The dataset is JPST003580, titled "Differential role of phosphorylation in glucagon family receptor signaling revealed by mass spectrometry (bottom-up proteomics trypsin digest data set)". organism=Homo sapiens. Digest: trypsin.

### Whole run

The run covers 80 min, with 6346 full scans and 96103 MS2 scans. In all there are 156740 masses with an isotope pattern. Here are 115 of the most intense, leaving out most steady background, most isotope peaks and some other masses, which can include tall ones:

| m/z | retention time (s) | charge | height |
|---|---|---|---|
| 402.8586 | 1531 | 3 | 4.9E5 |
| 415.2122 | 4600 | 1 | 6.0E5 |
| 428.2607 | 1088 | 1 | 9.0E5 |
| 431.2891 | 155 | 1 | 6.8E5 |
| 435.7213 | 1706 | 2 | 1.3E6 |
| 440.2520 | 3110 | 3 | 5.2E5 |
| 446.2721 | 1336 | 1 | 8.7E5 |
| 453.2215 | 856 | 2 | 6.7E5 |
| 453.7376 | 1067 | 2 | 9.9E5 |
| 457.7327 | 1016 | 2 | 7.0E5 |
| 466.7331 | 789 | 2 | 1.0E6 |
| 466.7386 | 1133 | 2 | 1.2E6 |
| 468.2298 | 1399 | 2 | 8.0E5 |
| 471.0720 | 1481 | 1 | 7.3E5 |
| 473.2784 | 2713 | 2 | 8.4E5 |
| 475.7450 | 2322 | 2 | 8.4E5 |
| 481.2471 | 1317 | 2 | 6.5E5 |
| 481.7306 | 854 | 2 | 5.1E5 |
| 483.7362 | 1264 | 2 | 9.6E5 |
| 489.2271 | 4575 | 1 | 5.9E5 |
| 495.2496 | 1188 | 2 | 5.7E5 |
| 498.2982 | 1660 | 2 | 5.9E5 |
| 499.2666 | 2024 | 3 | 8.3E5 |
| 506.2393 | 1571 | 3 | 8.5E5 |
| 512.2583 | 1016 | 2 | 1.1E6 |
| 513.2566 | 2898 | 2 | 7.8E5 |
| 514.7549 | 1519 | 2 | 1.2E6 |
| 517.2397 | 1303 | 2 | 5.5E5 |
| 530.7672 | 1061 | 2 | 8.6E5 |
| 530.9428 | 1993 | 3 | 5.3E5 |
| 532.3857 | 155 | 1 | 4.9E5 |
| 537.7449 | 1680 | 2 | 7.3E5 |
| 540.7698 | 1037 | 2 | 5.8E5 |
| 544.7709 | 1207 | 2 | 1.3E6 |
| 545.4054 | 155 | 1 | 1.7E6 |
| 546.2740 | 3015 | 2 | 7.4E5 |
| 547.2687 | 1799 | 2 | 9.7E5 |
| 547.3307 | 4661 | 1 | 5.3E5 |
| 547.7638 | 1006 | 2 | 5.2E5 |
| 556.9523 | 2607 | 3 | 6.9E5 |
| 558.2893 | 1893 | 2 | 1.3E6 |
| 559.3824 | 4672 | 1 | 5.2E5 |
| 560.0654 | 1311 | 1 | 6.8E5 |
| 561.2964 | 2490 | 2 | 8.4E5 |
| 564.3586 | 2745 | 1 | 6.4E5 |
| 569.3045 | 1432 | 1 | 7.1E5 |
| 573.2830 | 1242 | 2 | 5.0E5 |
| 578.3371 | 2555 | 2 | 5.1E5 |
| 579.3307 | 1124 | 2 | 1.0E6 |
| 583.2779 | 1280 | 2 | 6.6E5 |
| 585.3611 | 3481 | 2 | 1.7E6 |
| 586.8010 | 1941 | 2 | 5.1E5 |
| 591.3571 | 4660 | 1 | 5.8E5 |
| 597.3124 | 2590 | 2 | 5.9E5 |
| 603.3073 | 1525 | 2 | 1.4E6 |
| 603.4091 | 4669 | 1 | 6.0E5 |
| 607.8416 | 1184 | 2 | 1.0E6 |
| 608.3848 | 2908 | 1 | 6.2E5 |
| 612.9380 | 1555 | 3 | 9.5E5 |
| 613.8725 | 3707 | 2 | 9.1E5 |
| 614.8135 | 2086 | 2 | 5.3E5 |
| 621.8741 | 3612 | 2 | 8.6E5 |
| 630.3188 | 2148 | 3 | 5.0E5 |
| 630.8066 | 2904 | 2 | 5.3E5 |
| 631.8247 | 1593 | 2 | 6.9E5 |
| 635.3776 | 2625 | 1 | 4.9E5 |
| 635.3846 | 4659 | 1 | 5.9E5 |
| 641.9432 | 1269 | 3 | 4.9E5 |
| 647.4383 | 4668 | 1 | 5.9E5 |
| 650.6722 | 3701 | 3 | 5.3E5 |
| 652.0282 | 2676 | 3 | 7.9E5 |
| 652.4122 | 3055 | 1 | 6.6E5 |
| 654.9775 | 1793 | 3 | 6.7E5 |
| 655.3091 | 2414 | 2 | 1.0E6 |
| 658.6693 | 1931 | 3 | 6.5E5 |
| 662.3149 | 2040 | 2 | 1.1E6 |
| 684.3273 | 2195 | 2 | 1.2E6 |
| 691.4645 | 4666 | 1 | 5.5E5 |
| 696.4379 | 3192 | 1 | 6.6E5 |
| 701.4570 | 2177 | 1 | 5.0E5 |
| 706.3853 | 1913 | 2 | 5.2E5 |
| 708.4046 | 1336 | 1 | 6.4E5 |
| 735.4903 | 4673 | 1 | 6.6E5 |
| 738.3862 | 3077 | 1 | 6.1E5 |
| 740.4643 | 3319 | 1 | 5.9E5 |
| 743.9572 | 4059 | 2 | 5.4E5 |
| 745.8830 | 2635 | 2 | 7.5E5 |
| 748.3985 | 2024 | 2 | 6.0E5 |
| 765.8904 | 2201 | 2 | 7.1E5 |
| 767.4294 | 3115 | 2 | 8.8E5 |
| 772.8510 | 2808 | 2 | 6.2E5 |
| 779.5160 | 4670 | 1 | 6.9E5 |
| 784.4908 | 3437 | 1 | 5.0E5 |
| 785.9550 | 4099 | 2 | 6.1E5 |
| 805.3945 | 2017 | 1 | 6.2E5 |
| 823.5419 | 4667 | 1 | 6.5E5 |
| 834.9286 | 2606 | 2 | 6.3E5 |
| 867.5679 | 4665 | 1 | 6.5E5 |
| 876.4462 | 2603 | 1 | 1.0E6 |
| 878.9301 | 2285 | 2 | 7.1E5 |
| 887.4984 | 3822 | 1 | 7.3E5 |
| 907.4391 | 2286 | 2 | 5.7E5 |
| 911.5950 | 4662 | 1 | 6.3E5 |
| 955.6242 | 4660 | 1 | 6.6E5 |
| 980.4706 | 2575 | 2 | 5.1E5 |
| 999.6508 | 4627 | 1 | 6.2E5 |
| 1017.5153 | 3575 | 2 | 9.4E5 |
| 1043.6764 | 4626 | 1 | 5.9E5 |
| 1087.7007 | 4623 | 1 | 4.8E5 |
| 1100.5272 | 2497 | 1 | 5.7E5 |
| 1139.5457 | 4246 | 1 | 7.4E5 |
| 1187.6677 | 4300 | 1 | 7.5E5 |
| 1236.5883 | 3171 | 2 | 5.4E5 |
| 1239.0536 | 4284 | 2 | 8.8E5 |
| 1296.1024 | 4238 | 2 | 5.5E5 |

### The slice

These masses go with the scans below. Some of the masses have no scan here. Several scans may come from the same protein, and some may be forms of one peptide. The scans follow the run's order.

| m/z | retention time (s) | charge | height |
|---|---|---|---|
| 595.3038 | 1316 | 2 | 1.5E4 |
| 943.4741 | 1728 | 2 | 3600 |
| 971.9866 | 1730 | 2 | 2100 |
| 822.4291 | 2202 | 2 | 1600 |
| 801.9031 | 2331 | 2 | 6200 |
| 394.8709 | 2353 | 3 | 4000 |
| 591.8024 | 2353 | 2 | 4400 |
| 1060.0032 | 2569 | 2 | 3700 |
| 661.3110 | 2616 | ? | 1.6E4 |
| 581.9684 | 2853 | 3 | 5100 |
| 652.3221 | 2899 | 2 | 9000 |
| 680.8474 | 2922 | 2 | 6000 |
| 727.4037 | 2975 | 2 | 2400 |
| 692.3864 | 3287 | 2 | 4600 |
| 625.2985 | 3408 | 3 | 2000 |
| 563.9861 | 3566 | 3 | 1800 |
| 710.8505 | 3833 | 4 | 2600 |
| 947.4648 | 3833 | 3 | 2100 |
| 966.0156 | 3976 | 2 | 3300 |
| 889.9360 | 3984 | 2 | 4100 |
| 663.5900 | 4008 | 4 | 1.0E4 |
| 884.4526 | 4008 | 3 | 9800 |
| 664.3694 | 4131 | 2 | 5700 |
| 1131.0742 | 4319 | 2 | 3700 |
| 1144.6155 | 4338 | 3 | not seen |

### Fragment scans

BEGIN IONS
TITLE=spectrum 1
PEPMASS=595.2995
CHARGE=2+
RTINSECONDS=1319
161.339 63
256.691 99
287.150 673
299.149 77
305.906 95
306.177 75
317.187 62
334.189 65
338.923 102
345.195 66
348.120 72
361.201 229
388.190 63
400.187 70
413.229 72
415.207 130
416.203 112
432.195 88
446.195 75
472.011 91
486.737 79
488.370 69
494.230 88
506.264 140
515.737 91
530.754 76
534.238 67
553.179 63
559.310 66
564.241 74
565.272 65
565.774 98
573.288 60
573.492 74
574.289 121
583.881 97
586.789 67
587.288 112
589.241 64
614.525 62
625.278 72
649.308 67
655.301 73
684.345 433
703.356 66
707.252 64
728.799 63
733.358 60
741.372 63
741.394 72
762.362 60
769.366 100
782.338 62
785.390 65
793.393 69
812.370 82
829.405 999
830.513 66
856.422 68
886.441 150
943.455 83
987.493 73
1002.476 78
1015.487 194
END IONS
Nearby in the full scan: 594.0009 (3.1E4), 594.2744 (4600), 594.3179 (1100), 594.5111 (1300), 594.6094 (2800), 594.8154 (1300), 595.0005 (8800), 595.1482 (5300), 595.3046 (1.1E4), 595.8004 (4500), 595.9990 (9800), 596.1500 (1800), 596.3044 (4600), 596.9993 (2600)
First choice: [Carbamidomethyl]-FRPPETTER (prob. 0.50)
Fragment ions: y7 at 829.405; b5 at 684.345; b2 at 361.201; b8 at 1015.487; b7 at 886.441; y4 at 506.264; y7^2 at 415.207; y7-17 at 812.370; a8 at 987.493; parent-17^2 at 586.789; b6 at 785.390

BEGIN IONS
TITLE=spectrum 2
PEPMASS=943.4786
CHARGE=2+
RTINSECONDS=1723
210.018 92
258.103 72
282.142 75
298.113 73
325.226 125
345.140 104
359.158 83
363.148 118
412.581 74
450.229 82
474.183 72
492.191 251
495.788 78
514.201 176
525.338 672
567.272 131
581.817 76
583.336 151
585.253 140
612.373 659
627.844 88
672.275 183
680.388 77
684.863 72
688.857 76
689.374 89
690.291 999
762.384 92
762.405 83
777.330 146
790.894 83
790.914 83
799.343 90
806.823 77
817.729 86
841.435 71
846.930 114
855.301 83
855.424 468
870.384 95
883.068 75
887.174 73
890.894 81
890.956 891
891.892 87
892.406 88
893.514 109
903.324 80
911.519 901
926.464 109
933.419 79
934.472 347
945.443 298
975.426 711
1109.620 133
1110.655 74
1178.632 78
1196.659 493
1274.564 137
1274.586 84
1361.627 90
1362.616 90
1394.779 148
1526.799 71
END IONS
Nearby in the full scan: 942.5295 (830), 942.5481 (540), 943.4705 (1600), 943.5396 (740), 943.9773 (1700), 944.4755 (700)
First choice: KPVTVSPTTPTSPTEGEAS (prob. 0.99)
Fragment ions: y7 at 690.291; b9 at 911.519; b18^2 at 890.956; y10 at 975.426; b5 at 525.338; b6 at 612.373; b12 at 1196.659; b17^2 at 855.424; parent-18^2 at 934.472; y5 at 492.191; y7-18 at 672.275; b14 at 1394.779; y8 at 777.330; internal PTEGEA at 585.253; y13 at 1274.564; b11 at 1109.620; b3 at 325.226; y4 at 363.148; b17-17^2 at 846.930; b9-18 at 893.514; y4-18 at 345.140; y14 at 1361.627; b14-17^2 at 689.374; b16^2 at 790.914; b15^2 at 762.405; b10-18^2 at 495.788; b12-18 at 1178.632; y5-18 at 474.183

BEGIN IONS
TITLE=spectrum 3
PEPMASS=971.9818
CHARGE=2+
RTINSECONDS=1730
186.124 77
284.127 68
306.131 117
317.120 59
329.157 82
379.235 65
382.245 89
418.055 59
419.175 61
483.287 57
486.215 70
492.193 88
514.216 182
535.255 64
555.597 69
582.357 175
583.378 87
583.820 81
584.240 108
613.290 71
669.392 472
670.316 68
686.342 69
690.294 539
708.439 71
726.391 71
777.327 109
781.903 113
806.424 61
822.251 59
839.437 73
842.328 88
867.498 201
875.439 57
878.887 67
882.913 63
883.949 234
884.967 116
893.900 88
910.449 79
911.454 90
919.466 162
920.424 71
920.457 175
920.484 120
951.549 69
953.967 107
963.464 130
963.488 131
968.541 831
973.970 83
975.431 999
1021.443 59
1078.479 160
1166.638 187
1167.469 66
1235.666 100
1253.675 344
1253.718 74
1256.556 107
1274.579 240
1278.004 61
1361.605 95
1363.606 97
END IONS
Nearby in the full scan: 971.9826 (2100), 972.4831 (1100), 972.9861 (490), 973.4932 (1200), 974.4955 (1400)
Relative to scan 2, the neutral mass is about 57.01 Da heavier. Shared peaks include scan 2's y5, y7, y8, y10, y13 and y14. Moved by the same mass: scan 2's b5 to 582.357, b6 to 669.392, b9 to 968.541, b11 to 1166.638, b12 to 1253.675.
First choice: [Carbamidomethyl]-KPVTVSPTTPTSPTEGEAS (prob. 0.90)
Fragment ions: y10 at 975.431; b9 at 968.541; y7 at 690.294; b6 at 669.392; b12 at 1253.675; y13 at 1274.579; b17^2 at 883.949; b8 at 867.498; b11 at 1166.638; internal PTEGE at 514.216; b5 at 582.357; b18^2 at 919.466; parent-17^2 at 963.464; y3 at 306.131; b15-18^2 at 781.903; y8 at 777.327; y13-18 at 1256.556; b12-18 at 1235.666; y14 at 1361.605; b3 at 382.245; y5 at 492.193; b11^2 at 583.820; b18-18^2 at 910.449; b1 at 186.124; b14^2 at 726.391; b17-17^2 at 875.439; b4 at 483.287

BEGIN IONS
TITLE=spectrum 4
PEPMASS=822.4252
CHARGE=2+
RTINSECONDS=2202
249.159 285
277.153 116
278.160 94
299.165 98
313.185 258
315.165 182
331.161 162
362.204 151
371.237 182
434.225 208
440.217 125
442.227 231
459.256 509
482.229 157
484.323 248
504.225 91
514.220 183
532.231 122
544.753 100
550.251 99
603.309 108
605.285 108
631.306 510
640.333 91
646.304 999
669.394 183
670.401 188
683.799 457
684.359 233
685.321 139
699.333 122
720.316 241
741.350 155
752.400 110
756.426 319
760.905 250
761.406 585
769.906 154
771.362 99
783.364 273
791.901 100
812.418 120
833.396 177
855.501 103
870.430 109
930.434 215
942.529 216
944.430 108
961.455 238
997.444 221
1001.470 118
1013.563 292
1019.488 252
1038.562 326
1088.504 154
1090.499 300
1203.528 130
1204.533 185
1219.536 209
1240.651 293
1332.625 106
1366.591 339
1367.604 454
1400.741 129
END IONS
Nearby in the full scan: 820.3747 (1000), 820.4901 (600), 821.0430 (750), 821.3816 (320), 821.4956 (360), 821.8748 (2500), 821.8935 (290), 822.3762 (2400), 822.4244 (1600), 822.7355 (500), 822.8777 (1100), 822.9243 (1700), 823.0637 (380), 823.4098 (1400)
First choice: [Carbamidomethyl]-SVSSNVASVSPIPAGSK (prob. 0.40)
Fragment ions: b6 at 631.306; y5 at 459.256; y8 at 756.426; y11 at 1013.563; y5-17 at 442.227; y10 at 942.529; y7 at 669.394; b3 at 331.161; y4 at 362.204; b7-17 at 685.321; y15 at 1400.741; b5 at 532.231; b9-18 at 870.430; a6 at 603.309; y9 at 855.501; b8-18 at 771.362

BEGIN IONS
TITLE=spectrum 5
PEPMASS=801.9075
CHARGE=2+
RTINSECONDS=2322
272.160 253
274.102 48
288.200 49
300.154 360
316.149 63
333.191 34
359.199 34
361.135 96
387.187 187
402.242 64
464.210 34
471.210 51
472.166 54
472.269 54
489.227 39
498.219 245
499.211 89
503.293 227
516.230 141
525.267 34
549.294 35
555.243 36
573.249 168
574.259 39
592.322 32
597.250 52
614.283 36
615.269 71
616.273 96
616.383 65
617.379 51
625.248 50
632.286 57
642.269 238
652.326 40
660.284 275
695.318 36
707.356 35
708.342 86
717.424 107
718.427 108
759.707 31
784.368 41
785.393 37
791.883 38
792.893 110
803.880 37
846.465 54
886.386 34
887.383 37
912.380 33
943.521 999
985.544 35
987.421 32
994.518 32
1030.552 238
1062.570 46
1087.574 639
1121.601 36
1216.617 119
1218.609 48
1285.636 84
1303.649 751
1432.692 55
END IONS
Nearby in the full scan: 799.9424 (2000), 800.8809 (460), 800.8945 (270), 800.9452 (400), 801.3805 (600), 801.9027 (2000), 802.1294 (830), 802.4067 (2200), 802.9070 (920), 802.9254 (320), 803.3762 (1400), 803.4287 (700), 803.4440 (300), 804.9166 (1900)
First choice: [Carbamidomethyl]-LESEGSPETLTNLR (prob. 0.80)
Fragment ions: y8 at 943.521; y12 at 1303.649; y10 at 1087.574; b2 at 300.154; b6 at 660.284; a2 at 272.160; b4-18 at 498.219; b6-18 at 642.269; y9 at 1030.552; y4 at 503.293; b3 at 387.187; b5 at 573.249; b4 at 516.230; y11 at 1216.617; parent-18^2 at 792.893; y6 at 717.424; internal SEGS at 361.135; y13-17^2 at 708.342; y12-18 at 1285.636; y5 at 616.383; y3 at 402.242; a6 at 632.286; y13 at 1432.692; y7 at 846.465; y8^2 at 472.269; y2 at 288.200; internal SEG at 274.102; y12^2 at 652.326; b8 M+1 at 887.383; b5-18 at 555.243; b8 at 886.386; b9 at 987.421

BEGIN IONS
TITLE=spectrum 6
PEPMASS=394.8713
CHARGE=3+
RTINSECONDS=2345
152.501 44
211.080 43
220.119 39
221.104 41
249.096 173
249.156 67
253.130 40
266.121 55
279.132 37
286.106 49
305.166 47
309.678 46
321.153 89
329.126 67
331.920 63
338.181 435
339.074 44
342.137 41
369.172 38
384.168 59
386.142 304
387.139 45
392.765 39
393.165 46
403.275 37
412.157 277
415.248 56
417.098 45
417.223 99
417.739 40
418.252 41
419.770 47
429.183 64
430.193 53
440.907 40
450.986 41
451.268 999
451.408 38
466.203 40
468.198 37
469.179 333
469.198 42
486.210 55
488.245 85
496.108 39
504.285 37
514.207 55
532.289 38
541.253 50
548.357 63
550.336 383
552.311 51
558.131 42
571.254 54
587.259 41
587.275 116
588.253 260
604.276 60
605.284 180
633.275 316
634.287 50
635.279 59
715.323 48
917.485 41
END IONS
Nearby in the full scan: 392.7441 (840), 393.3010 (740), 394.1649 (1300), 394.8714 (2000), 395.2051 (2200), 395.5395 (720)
First choice: QHYGFVLYR (prob. 0.99)
Fragment ions: y3 at 451.268; y2 at 338.181; y4 at 550.336; b4-17 at 469.179; b5 at 633.275; b3-17 at 412.157; a5 at 605.284; b2-17 at 249.096; y2-17 at 321.153; b3 at 429.183; b2 at 266.121; b4 at 486.210; b6-17 at 715.323; y7 at 917.485; b4-18 at 468.198

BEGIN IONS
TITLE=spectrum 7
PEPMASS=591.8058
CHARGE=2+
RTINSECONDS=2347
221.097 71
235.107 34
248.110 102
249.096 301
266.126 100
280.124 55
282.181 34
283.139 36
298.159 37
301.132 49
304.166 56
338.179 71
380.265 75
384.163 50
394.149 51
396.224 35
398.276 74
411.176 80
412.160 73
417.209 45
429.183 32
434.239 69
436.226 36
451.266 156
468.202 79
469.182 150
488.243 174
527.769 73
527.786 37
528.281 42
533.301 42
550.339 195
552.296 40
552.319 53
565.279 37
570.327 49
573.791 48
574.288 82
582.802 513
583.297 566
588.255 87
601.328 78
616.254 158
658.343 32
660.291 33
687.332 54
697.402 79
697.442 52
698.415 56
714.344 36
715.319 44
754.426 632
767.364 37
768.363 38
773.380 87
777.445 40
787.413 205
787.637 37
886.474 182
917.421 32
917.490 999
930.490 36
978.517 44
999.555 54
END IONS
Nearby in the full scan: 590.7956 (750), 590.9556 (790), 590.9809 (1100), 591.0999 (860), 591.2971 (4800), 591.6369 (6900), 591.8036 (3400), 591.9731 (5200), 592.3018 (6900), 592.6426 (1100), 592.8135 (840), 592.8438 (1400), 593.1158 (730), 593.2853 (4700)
The same neutral mass as scan 6, at another charge and at about the same time. Recurring here: scan 6's b2, b3, y2, y3, y4 and y7.
First choice: QHYGFVLYR (prob. 0.99)
Fragment ions: y7 at 917.490; y6 at 754.426; parent-17^2 at 583.297; parent-18^2 at 582.802; b2-17 at 249.096; y4 at 550.339; b5-17 at 616.254; y3 at 451.266; b4-17 at 469.182; b2-18 at 248.110; b2 at 266.126; b3-18 at 411.176; b4-18 at 468.202; y5 at 697.402; b3-17 at 412.160; y8^2 at 527.769; y2 at 338.179; y3-17 at 434.239; internal GFV at 304.166; b6-17 at 715.319; y4-17 at 533.301; b6-18 at 714.344; b3 at 429.183

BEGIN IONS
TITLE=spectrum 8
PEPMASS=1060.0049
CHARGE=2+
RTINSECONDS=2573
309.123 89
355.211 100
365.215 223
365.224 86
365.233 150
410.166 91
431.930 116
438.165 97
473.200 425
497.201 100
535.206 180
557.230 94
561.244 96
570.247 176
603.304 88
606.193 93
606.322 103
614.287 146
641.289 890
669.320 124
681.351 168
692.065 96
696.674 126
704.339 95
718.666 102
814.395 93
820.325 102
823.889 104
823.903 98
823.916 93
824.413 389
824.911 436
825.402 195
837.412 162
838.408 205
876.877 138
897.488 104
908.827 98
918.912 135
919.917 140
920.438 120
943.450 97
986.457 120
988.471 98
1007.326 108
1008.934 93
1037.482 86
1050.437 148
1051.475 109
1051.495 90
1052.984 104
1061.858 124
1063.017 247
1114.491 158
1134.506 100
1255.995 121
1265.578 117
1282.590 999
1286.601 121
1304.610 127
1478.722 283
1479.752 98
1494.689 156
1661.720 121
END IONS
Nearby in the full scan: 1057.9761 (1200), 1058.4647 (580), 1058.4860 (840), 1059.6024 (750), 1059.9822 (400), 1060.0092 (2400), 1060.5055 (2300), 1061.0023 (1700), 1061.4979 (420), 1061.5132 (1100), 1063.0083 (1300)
First choice: GGTQEPAPVPAEPFDNTTYK (prob. 0.90)
Fragment ions: y11 at 1282.590; b7 at 641.289; b5 at 473.200; y13 at 1478.722; internal PAPV at 365.215; b6 at 570.247; b9 at 837.412; y9 at 1114.491; y11-17 at 1265.578; y15^2 at 823.903; b11-17 at 988.471; y17-18^2 at 943.450; parent-17^2 at 1051.495

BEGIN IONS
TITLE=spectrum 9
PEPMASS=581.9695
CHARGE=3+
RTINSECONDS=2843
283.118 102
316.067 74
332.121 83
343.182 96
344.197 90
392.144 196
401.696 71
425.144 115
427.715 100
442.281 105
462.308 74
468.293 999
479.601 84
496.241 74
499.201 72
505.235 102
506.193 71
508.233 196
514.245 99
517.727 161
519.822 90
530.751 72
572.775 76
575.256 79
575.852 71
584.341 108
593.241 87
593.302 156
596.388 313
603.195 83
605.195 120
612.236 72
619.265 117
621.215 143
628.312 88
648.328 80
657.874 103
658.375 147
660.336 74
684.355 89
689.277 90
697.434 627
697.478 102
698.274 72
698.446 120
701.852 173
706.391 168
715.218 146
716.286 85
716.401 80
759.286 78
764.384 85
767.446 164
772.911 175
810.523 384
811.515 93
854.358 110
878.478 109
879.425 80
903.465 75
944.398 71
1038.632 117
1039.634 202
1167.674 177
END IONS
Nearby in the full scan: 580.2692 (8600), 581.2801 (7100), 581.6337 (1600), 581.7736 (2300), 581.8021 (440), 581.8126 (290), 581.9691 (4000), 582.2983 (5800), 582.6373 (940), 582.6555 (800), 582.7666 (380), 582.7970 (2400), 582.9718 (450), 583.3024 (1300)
First choice: AEDNFEDIITKPPVR (prob. 0.99)
Fragment ions: y4 at 468.293; y6 at 697.434; y7 at 810.523; y5 at 596.388; internal FED at 392.144; y10 at 1167.674; y11^2 M+1 at 658.375; y9 at 1038.632; y10^2 at 584.341; y11^2 at 657.874; y9^2 at 519.822; y8^2 at 462.308

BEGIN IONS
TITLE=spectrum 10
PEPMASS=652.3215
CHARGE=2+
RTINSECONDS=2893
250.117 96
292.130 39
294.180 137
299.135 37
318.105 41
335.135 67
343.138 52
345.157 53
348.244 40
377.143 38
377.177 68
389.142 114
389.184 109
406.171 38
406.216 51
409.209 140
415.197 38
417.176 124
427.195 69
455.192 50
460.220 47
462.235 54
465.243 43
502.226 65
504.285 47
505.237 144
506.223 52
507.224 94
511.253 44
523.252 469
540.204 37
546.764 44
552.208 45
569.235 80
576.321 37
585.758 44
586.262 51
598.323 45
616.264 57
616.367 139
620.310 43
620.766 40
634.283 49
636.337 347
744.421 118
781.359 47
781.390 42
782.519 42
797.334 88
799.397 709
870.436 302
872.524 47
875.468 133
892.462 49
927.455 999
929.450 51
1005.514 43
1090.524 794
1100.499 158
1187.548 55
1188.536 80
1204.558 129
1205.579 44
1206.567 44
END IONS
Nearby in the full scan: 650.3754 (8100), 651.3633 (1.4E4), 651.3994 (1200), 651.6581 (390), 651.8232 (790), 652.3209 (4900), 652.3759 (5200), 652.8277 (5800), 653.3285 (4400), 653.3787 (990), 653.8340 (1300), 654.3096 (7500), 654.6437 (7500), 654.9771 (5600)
First choice: VNYGAYINDFK (prob. 0.99)
Fragment ions: y8 at 927.455; y9 at 1090.524; y6 at 799.397; y4 at 523.252; y5 at 636.337; y7 at 870.436; b5 at 505.237; y3 at 409.209; y2 at 294.180; y10 at 1204.558; b4-17 at 417.176; b3 at 377.177; internal NYG at 335.135; y10-17 at 1187.548; internal AYIN at 462.235; y4-17 at 506.223; internal YGAY at 455.192; b7 at 781.390; internal YGA at 292.130; internal NYGA at 406.171; internal NDF at 377.143

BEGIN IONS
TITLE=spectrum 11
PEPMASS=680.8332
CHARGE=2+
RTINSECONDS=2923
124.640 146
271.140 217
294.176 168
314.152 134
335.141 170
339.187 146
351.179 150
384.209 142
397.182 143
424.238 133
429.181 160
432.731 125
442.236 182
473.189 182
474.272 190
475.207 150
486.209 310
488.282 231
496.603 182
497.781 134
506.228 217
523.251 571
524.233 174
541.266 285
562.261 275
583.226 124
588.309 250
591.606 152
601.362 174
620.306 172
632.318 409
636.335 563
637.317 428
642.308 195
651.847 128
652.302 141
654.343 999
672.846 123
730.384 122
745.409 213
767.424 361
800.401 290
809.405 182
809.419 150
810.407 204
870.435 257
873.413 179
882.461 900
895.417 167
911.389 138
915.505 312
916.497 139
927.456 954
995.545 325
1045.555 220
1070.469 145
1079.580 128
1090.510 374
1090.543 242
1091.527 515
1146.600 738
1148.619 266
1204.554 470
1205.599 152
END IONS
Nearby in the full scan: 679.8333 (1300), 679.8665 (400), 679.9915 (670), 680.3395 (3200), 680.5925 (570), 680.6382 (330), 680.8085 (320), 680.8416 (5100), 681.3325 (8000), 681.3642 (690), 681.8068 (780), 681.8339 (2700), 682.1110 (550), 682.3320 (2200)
Compared with scan 10, this peptide measures about 57.02 Da heavier. The peaks in common include scan 10's y2, y4, y5, y7, y8, y9 and y10. Shifted by that mass: scan 10's b5 to 562.261.
First choice: [Carbamidomethyl]-VNYGAYINDFK (prob. 0.85)
Fragment ions: y8 at 927.456; y4 at 523.251; y5 at 636.335; y10 at 1204.554; y9 at 1090.510; b5 at 562.261; y7 at 870.435; b2 at 271.140; y4-17 at 506.228; y2 at 294.176

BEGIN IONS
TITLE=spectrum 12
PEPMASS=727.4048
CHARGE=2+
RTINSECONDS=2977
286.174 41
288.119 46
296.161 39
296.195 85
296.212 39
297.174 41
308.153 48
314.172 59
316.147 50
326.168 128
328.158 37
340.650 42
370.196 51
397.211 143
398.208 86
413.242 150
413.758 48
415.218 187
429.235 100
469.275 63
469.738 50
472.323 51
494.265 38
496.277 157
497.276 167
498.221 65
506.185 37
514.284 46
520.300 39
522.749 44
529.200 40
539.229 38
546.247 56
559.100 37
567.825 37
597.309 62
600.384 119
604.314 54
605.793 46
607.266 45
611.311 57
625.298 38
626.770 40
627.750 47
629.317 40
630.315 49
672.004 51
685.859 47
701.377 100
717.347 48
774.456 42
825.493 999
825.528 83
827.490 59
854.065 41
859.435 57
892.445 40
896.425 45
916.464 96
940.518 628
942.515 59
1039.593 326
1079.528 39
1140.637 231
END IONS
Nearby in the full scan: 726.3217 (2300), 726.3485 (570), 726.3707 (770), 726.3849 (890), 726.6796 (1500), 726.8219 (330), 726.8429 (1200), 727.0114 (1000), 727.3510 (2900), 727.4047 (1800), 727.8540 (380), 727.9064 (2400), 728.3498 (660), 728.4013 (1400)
First choice: AELTVDPQGALAIR (prob. 0.90)
Fragment ions: y8 at 825.493; y9 at 940.518; y10 at 1039.593; y11 at 1140.637; b4 at 415.218; b5-18 at 496.277; b4-18 at 397.211; y6 at 600.384; internal LTVD at 429.235; b3 at 314.172; b6-18 at 611.311; y4 at 472.323; b5 at 514.284; a3 at 286.174; b6 at 629.317; b3-18 at 296.161; y10^2 at 520.300

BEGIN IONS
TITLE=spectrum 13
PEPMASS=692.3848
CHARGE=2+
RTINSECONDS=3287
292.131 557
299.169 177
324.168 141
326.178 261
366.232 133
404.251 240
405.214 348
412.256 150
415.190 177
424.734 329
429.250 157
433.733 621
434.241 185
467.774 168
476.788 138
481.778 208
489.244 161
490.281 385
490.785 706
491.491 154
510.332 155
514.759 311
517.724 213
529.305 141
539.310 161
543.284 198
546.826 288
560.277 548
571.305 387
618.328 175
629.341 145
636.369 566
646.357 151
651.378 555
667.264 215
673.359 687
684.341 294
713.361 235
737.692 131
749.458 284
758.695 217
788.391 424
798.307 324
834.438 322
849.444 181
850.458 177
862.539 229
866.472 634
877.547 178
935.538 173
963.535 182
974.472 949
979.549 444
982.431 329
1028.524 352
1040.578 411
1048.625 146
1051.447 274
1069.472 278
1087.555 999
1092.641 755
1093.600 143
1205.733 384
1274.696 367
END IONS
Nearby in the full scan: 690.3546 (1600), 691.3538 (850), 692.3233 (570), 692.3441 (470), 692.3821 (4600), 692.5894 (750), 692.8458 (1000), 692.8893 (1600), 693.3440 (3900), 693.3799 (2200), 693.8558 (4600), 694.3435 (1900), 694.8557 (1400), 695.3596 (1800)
First choice: NTKPPLSQLLIC[Carbamidomethyl] (prob. 0.99)
Fragment ions: b10 at 1092.641; b8 at 866.472; b8^2 at 433.733; internal PPLSQL at 636.369; y2 at 292.131; b6 at 651.378; b9 at 979.549; y9 at 1040.578; b9^2 at 490.281; b11 at 1205.733; y3 at 405.214; b8-18^2 at 424.734; b10^2 at 546.826; b3-18 at 326.178; b8-17 at 849.444; y5 at 646.357; y5-17 at 629.341

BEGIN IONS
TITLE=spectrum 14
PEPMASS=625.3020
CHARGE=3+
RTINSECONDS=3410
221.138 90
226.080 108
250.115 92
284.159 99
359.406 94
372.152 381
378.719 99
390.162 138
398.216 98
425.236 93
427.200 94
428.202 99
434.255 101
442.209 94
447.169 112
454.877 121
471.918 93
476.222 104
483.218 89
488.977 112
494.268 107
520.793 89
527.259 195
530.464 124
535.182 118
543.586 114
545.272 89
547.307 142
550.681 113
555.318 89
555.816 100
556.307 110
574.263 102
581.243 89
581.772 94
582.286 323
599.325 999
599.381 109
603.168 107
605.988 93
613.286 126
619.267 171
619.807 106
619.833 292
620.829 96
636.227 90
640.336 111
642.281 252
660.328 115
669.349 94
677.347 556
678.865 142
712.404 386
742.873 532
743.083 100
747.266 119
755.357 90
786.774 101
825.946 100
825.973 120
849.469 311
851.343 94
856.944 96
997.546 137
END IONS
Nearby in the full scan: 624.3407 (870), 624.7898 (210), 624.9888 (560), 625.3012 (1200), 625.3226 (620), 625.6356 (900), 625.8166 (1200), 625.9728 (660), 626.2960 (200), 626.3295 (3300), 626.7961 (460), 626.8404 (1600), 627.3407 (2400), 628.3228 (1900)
First choice: EPYMDEIFHLPQAQR (prob. 0.99)
Fragment ions: y5 at 599.325; y11^2 at 677.347; y12^2 at 742.873; y6 at 712.404; b3-18 at 372.152; y14^3 at 582.286; y7 at 849.469; y10^2 at 619.833; internal EIFH at 527.259; b3 at 390.162; b6-18 at 747.266; y9^2 M+1 at 555.816; internal IFH at 398.216; y7^2 at 425.236; b5 at 636.227; y9^2 at 555.318

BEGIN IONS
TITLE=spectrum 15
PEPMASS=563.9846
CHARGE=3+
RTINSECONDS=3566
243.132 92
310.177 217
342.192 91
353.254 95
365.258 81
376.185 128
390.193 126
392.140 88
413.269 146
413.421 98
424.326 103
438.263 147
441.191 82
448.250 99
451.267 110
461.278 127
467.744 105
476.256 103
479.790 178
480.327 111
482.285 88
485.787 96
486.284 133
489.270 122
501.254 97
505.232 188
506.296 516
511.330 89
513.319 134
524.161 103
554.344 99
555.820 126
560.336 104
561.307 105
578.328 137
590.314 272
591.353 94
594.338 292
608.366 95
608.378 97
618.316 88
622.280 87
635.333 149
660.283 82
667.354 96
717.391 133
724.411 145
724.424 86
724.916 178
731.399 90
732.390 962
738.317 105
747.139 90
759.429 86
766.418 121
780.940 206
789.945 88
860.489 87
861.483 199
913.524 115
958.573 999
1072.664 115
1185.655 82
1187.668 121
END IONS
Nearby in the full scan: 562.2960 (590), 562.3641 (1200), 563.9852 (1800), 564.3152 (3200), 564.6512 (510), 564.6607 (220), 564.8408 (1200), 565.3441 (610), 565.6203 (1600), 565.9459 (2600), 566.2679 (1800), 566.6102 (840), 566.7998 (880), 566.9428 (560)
First choice: LEFLDLVKPEPVYK (prob. 0.99)
Fragment ions: b8 at 958.573; y6 at 732.390; y4 at 506.296; y10^2 at 594.338; y2 at 310.177; internal EFLD at 505.232; y12^2 M+1 at 724.916; b8^2 at 479.790; y5 at 635.333; y12^2 at 724.411; internal FLD at 376.185; y4-17 at 489.270; y10 at 1187.668; b2 at 243.132; b6 at 731.399; b5 at 618.316; y7 at 860.489

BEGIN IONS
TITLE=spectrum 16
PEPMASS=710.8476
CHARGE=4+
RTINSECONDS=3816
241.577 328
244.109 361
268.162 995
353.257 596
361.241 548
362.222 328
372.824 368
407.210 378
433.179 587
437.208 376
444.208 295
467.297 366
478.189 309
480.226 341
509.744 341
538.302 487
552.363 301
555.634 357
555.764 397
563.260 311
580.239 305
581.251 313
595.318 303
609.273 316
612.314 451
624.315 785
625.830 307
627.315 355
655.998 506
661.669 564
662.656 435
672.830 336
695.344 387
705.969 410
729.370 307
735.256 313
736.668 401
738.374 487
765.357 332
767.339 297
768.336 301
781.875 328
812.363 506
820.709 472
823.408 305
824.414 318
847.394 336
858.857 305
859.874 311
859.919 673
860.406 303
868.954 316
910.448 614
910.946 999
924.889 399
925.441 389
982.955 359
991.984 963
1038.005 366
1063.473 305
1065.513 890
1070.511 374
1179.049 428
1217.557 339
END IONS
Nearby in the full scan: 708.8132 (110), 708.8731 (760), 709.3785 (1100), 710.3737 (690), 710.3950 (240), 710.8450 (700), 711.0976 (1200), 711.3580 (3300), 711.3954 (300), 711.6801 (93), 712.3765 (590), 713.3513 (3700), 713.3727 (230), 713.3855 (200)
First choice: GPLINSEFYTGWLDHWGQPH[Carbamidomethyl]STIK (prob. 0.20); else GPLINSEFYTGWLDH[Carbamidomethyl]WGQPHSTIK (prob. 0.15)
Fragment ions (top candidate): y15^2 M+1 at 910.946; b3 at 268.162; y16^2 at 991.984; y17^2 at 1065.513; y10^2 at 624.315; y14^2 at 859.919; y15^2 at 910.448; y3 at 361.241; y12^2 at 738.374; y20^3 at 820.709; y16-18^2 at 982.955; y11-18^2 at 672.830; internal NSEF at 478.189; y12-18^2 at 729.370; internal INSE at 444.208

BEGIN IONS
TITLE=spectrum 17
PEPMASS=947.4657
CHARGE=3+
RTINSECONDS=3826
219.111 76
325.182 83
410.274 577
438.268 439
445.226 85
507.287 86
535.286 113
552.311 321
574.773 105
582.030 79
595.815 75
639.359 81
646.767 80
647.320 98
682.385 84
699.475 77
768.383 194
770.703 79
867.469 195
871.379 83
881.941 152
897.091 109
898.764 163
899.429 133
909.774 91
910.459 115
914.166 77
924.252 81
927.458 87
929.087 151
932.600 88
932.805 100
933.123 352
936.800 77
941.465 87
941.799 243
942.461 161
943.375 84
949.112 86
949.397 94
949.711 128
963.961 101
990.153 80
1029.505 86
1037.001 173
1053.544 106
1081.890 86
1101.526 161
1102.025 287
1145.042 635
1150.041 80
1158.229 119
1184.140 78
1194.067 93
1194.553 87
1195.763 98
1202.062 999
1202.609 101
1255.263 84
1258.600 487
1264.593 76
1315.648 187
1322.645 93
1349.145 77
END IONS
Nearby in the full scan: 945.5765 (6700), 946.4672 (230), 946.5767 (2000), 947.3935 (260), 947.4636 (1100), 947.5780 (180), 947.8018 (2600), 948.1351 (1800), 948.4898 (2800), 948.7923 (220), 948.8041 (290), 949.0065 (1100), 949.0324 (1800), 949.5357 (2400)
First choice: [Carbamidomethyl]-GPLINSEFYTGWLDHWGQPHSTIK (prob. 0.40)
Fragment ions: y20^2 at 1202.062; y19^2 at 1145.042; a4 at 410.274; y21^2 at 1258.600; b4 at 438.268; b5 at 552.311; y18^2 M+1 at 1102.025; parent-17^3 at 941.799; y8 at 867.469; b7 at 768.383; y17^2 at 1037.001; y18^2 at 1101.526; y15^2 at 881.941; b5-17 at 535.286; y9 at 1053.544; parent-18^3 at 941.465; y6 at 682.385; b3 at 325.182; b6 at 639.359; y10^2 at 595.815

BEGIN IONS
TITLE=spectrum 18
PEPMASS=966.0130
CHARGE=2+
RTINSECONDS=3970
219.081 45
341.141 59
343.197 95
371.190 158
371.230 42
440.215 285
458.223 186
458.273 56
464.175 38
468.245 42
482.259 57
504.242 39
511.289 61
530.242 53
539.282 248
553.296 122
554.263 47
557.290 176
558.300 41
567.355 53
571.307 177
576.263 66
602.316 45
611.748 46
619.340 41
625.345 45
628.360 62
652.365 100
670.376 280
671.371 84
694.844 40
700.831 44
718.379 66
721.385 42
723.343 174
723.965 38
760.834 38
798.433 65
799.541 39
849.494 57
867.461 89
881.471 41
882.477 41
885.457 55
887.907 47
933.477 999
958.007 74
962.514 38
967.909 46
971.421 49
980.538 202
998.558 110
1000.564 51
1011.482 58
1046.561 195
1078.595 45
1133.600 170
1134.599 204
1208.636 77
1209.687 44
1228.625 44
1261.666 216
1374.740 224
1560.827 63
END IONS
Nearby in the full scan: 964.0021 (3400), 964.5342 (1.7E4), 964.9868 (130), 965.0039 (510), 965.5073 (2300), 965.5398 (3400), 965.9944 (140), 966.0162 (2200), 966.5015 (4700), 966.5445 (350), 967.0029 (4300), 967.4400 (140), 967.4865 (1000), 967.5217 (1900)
First choice: AEAVSVIQSIPIFNETGR (prob. 0.99)
Fragment ions: y8 at 933.477; b5-18 at 440.215; b7 at 670.376; b6-18 at 539.282; y12 at 1374.740; y11 at 1261.666; y10 M+1 at 1134.599; b10-18 at 980.538; y9 at 1046.561; b5 at 458.223; b6 at 557.290; y6 at 723.343; y10 at 1133.600; b4 at 371.190; b10 at 998.558; b7-18 at 652.365; a4 at 343.197; b9-18 at 867.461; y5 at 576.263; b8 at 798.433; y14 at 1560.827; b9 at 885.457; b11-17 at 1078.595; y10-18^2 at 558.300; internal IFNE at 504.242

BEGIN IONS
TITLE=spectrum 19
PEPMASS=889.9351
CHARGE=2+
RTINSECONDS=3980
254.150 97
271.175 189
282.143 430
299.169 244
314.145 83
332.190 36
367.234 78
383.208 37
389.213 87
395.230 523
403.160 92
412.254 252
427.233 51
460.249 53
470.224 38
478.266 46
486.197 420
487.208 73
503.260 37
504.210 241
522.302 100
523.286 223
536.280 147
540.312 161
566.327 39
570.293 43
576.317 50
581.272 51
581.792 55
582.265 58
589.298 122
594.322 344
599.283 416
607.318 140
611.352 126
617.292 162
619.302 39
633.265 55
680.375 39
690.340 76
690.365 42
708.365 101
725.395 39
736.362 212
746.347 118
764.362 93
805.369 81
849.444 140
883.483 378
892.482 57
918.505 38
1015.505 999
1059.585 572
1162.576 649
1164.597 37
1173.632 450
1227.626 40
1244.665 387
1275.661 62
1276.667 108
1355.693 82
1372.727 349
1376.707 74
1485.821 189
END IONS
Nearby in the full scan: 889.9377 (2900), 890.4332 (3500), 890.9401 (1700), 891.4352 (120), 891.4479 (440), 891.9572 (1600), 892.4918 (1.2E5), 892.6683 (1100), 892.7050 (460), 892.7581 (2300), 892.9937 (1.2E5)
First choice: TDWTIFPLDTEDAVR (prob. 0.99)
Fragment ions: y9 at 1015.505; y10 at 1162.576; b4-18 at 486.197; b5-18 at 599.283; b4 at 504.210; a6 at 736.362; b5 at 617.292; y5 at 589.298; b6-18 at 746.347; b6 at 764.362; b3 at 403.160; y7 at 805.369; y6 at 690.340; y12 at 1376.707; y11 at 1275.661; y10^2 at 581.792; y4 at 460.249

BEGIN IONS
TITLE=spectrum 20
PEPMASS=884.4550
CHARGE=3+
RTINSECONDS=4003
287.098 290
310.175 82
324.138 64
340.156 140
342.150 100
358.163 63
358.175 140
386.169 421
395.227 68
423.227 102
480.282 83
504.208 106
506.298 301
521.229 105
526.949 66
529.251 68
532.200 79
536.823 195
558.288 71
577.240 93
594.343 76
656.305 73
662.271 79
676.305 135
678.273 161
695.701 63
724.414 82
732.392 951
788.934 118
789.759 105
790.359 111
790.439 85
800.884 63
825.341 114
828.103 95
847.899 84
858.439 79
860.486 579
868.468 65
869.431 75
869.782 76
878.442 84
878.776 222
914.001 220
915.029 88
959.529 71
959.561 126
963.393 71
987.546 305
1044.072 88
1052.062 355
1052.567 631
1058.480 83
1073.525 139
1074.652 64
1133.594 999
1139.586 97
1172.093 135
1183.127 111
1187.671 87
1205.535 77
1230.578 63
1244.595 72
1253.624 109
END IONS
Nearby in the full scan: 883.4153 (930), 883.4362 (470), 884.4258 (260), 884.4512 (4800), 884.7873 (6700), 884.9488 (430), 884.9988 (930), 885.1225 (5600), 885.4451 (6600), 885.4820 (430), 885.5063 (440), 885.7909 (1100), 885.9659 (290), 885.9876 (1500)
Compared with scan 15, this peptide measures about 961.41 Da heavier. Recurring here: that scan's y2, y4, y6, y7, y10, y10^2 and y12^2.
First choice: GDNVYEFHLEFLDLVKPEPVYK (prob. 0.99)
Fragment ions: y18^2 at 1133.594; y6 at 732.392; y17^2 M+1 at 1052.567; y7 at 860.486; b4 at 386.169; y17^2 at 1052.062; y16^2 at 987.546; y4 at 506.298; b3 at 287.098; parent-17^3 at 878.776; y15^2 at 914.001; y9^2 at 536.823; b6 at 678.273; a4 at 358.175; b18^2 at 1073.525; b11^2 at 676.305; y8 at 959.561; y13^2 at 788.934; b7 at 825.341; b13^2 at 790.359; y19^2 at 1183.127; internal PEPV at 423.227; internal YEFH at 577.240; y10 at 1187.671; parent-18^3 at 878.442; y8^2 at 480.282; y2 at 310.175; y12^2 at 724.414; b5-17 at 532.200; y10^2 at 594.343; b21-17^2 at 1244.595

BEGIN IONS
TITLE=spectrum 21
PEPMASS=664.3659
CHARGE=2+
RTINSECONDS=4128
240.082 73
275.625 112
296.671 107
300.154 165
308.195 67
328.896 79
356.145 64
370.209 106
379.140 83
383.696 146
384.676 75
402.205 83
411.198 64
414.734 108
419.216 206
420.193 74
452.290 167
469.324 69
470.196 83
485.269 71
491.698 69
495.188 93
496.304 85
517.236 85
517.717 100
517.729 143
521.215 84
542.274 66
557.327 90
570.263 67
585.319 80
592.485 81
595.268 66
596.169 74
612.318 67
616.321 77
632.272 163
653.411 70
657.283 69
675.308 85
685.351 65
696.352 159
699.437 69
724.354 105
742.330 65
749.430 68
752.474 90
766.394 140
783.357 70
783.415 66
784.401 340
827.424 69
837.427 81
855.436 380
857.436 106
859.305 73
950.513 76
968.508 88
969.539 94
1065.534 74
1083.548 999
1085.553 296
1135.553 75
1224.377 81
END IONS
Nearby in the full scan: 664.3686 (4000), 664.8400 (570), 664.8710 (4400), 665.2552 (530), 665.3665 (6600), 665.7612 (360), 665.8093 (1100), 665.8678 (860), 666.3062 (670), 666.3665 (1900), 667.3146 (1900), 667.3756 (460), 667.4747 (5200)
First choice: IPAGLC[Carbamidomethyl]ATAIDIL (prob. 0.98)
Fragment ions: b11 at 1083.548; b9 at 855.436; b8 at 784.401; b5 at 452.290; internal AID at 300.154; b8-18 at 766.394; b9-18 at 837.427; b10-18 at 950.513; b11-18 at 1065.534; b6 at 612.318

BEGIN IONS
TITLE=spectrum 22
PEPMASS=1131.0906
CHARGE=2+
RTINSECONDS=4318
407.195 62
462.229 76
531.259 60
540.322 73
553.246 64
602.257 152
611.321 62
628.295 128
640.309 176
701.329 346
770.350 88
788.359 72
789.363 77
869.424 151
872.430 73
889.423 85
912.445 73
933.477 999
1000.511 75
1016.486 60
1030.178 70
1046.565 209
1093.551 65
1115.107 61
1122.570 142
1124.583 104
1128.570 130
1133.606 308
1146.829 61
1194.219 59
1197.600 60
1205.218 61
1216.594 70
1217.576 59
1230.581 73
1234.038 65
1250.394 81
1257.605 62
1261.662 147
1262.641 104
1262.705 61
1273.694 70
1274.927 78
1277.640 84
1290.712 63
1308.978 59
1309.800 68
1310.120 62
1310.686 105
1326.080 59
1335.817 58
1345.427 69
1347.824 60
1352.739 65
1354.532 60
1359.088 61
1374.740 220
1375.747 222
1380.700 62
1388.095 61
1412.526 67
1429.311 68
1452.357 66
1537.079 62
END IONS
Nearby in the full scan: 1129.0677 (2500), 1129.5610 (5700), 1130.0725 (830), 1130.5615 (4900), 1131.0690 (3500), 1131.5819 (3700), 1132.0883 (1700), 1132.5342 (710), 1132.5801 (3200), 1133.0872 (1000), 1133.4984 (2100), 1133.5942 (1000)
Compared with scan 18, this peptide measures about 330.16 Da heavier. The peaks in common include scan 18's y8, y9, y10, y11 and y12. Moved by the same mass: that scan's b4 to 701.329 (b7 here), b7 to 1000.511 (b10 here), b8 to 1128.570 (b11 here).
First choice: GC[Carbamidomethyl]LAEAVSVIQSIPIFNETGR (prob. 0.90)
Fragment ions: y8 at 933.477; b7 at 701.329; y10 at 1133.606; y12 M+1 at 1375.747; y12 at 1374.740; y9 at 1046.565; b6 at 602.257; b9-18 at 869.424; y11 at 1261.662; parent-17^2 at 1122.570; b11 at 1128.570; b13-18 at 1310.686; b8-18 at 770.350; y4 at 462.229; b10 at 1000.511; b8 at 788.359; y20-18^2 at 1093.551; b12-18 at 1197.600

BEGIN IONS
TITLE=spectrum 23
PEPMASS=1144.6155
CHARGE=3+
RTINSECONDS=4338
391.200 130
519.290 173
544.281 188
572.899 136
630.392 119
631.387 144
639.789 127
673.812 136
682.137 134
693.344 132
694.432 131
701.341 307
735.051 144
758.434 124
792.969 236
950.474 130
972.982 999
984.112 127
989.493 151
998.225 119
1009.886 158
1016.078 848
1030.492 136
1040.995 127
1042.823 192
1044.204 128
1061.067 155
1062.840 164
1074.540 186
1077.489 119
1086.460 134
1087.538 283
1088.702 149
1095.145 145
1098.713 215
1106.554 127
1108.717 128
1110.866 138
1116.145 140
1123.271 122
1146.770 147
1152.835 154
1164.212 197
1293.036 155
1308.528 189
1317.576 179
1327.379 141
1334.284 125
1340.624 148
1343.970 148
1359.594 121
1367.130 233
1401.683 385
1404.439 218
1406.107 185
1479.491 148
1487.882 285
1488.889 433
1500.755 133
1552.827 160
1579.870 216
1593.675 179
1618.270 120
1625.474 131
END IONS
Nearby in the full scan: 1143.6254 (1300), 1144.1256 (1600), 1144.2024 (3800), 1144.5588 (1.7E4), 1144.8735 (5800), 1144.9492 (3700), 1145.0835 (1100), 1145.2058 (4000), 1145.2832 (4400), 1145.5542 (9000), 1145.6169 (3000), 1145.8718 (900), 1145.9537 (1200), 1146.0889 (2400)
First choice: LERPLVDLPLLLDPPSYVPDTVDLTDDALAR (prob. 0.60)
Fragment ions: y18^2 at 972.982; b18^2 at 1016.078; b13 M+1 at 1488.889; y13 at 1401.683; y13^2 at 701.341; b13 at 1487.882; b14^2 at 792.969; y9 at 989.493; y19^2 at 1030.492; y14 at 1500.755; b11^2 at 630.392

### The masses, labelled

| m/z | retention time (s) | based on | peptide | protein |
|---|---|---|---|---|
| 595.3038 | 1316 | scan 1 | [Carbamidomethyl]-FRPPETTER (uncertain) | IPO9, if the peptide is right |
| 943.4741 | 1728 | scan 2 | KPVTVSPTTPTSPTEGEAS | DYNC1LI1 |
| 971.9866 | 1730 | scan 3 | [Carbamidomethyl]-KPVTVSPTTPTSPTEGEAS | DYNC1LI1 |
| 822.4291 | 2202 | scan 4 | [Carbamidomethyl]-SVSSNVASVSPIPAGSK (only a guess) | DYNC1LI1, if the peptide is right |
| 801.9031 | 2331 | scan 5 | [Carbamidomethyl]-LESEGSPETLTNLR (uncertain) | HACD3, if the peptide is right |
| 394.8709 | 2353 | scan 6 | QHYGFVLYR | GLB1 |
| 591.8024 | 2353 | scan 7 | QHYGFVLYR | GLB1 |
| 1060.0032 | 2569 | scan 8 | GGTQEPAPVPAEPFDNTTYK | NDUFV3 |
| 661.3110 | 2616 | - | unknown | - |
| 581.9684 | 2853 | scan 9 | AEDNFEDIITKPPVR | DYNC1LI1 |
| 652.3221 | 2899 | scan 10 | VNYGAYINDFK | GLB1 |
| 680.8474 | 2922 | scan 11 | [Carbamidomethyl]-VNYGAYINDFK | GLB1 |
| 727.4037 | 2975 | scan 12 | AELTVDPQGALAIR | IPO9 |
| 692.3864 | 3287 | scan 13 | NTKPPLSQLLIC[Carbamidomethyl] | IPO9 |
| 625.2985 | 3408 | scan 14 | EPYMDEIFHLPQAQR | ALG10 (or a close relative) |
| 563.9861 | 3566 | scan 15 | LEFLDLVKPEPVYK | HACD3 |
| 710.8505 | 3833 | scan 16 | GPLINSEFYTGWLDHWGQPH[Carbamidomethyl]STIK (only a guess) | GLB1, if the peptide is right |
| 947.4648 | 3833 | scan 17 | [Carbamidomethyl]-GPLINSEFYTGWLDHWGQPHSTIK (only a guess) | GLB1, if the peptide is right |
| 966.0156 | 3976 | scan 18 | AEAVSVIQSIPIFNETGR | HACD3 |
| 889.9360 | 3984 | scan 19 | TDWTIFPLDTEDAVR | GLB1 |
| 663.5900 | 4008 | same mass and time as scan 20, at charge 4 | GDNVYEFHLEFLDLVKPEPVYK | HACD3 |
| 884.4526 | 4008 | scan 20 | GDNVYEFHLEFLDLVKPEPVYK | HACD3 |
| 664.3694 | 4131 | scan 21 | IPAGLC[Carbamidomethyl]ATAIDIL | IPO9 |
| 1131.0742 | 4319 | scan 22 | GC[Carbamidomethyl]LAEAVSVIQSIPIFNETGR | HACD3 |
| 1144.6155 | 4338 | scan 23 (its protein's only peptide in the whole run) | LERPLVDLPLLLDPPSYVPDTVDLTDDALAR (uncertain) | PANK4, if the peptide is right (rests on one peptide) |

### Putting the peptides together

- Scans 2, 3 and 9: 2 peptides of Cytoplasmic dynein 1 light intermediate chain 1 (DYNC1LI1, Q9Y6G9). These scans cover residues 345-359 and 505-523 of its 523 residues. Scan 4 may belong here too.
- Scans 6, 7, 10, 11 and 19: 3 peptides of Beta-galactosidase (GLB1, P16278). These scans cover residues 411-419, 483-493 and 507-521 of its 677 residues. Scans 16 and 17 may belong here too.
- Scans 12, 13 and 21: 3 peptides of Importin-9 (IPO9, Q96P70). These scans cover residues 61-74, 662-674 and 680-691 of its 1041 residues. Scan 1 may belong here too.
- Scans 15, 18, 20 and 22: 4 peptides of Very-long-chain (3R)-3-hydroxyacyl-CoA dehydratase 3 (HACD3, Q9P035). These scans cover residues 51-72 and 289-309 of its 362 residues. Scan 5 may belong here too.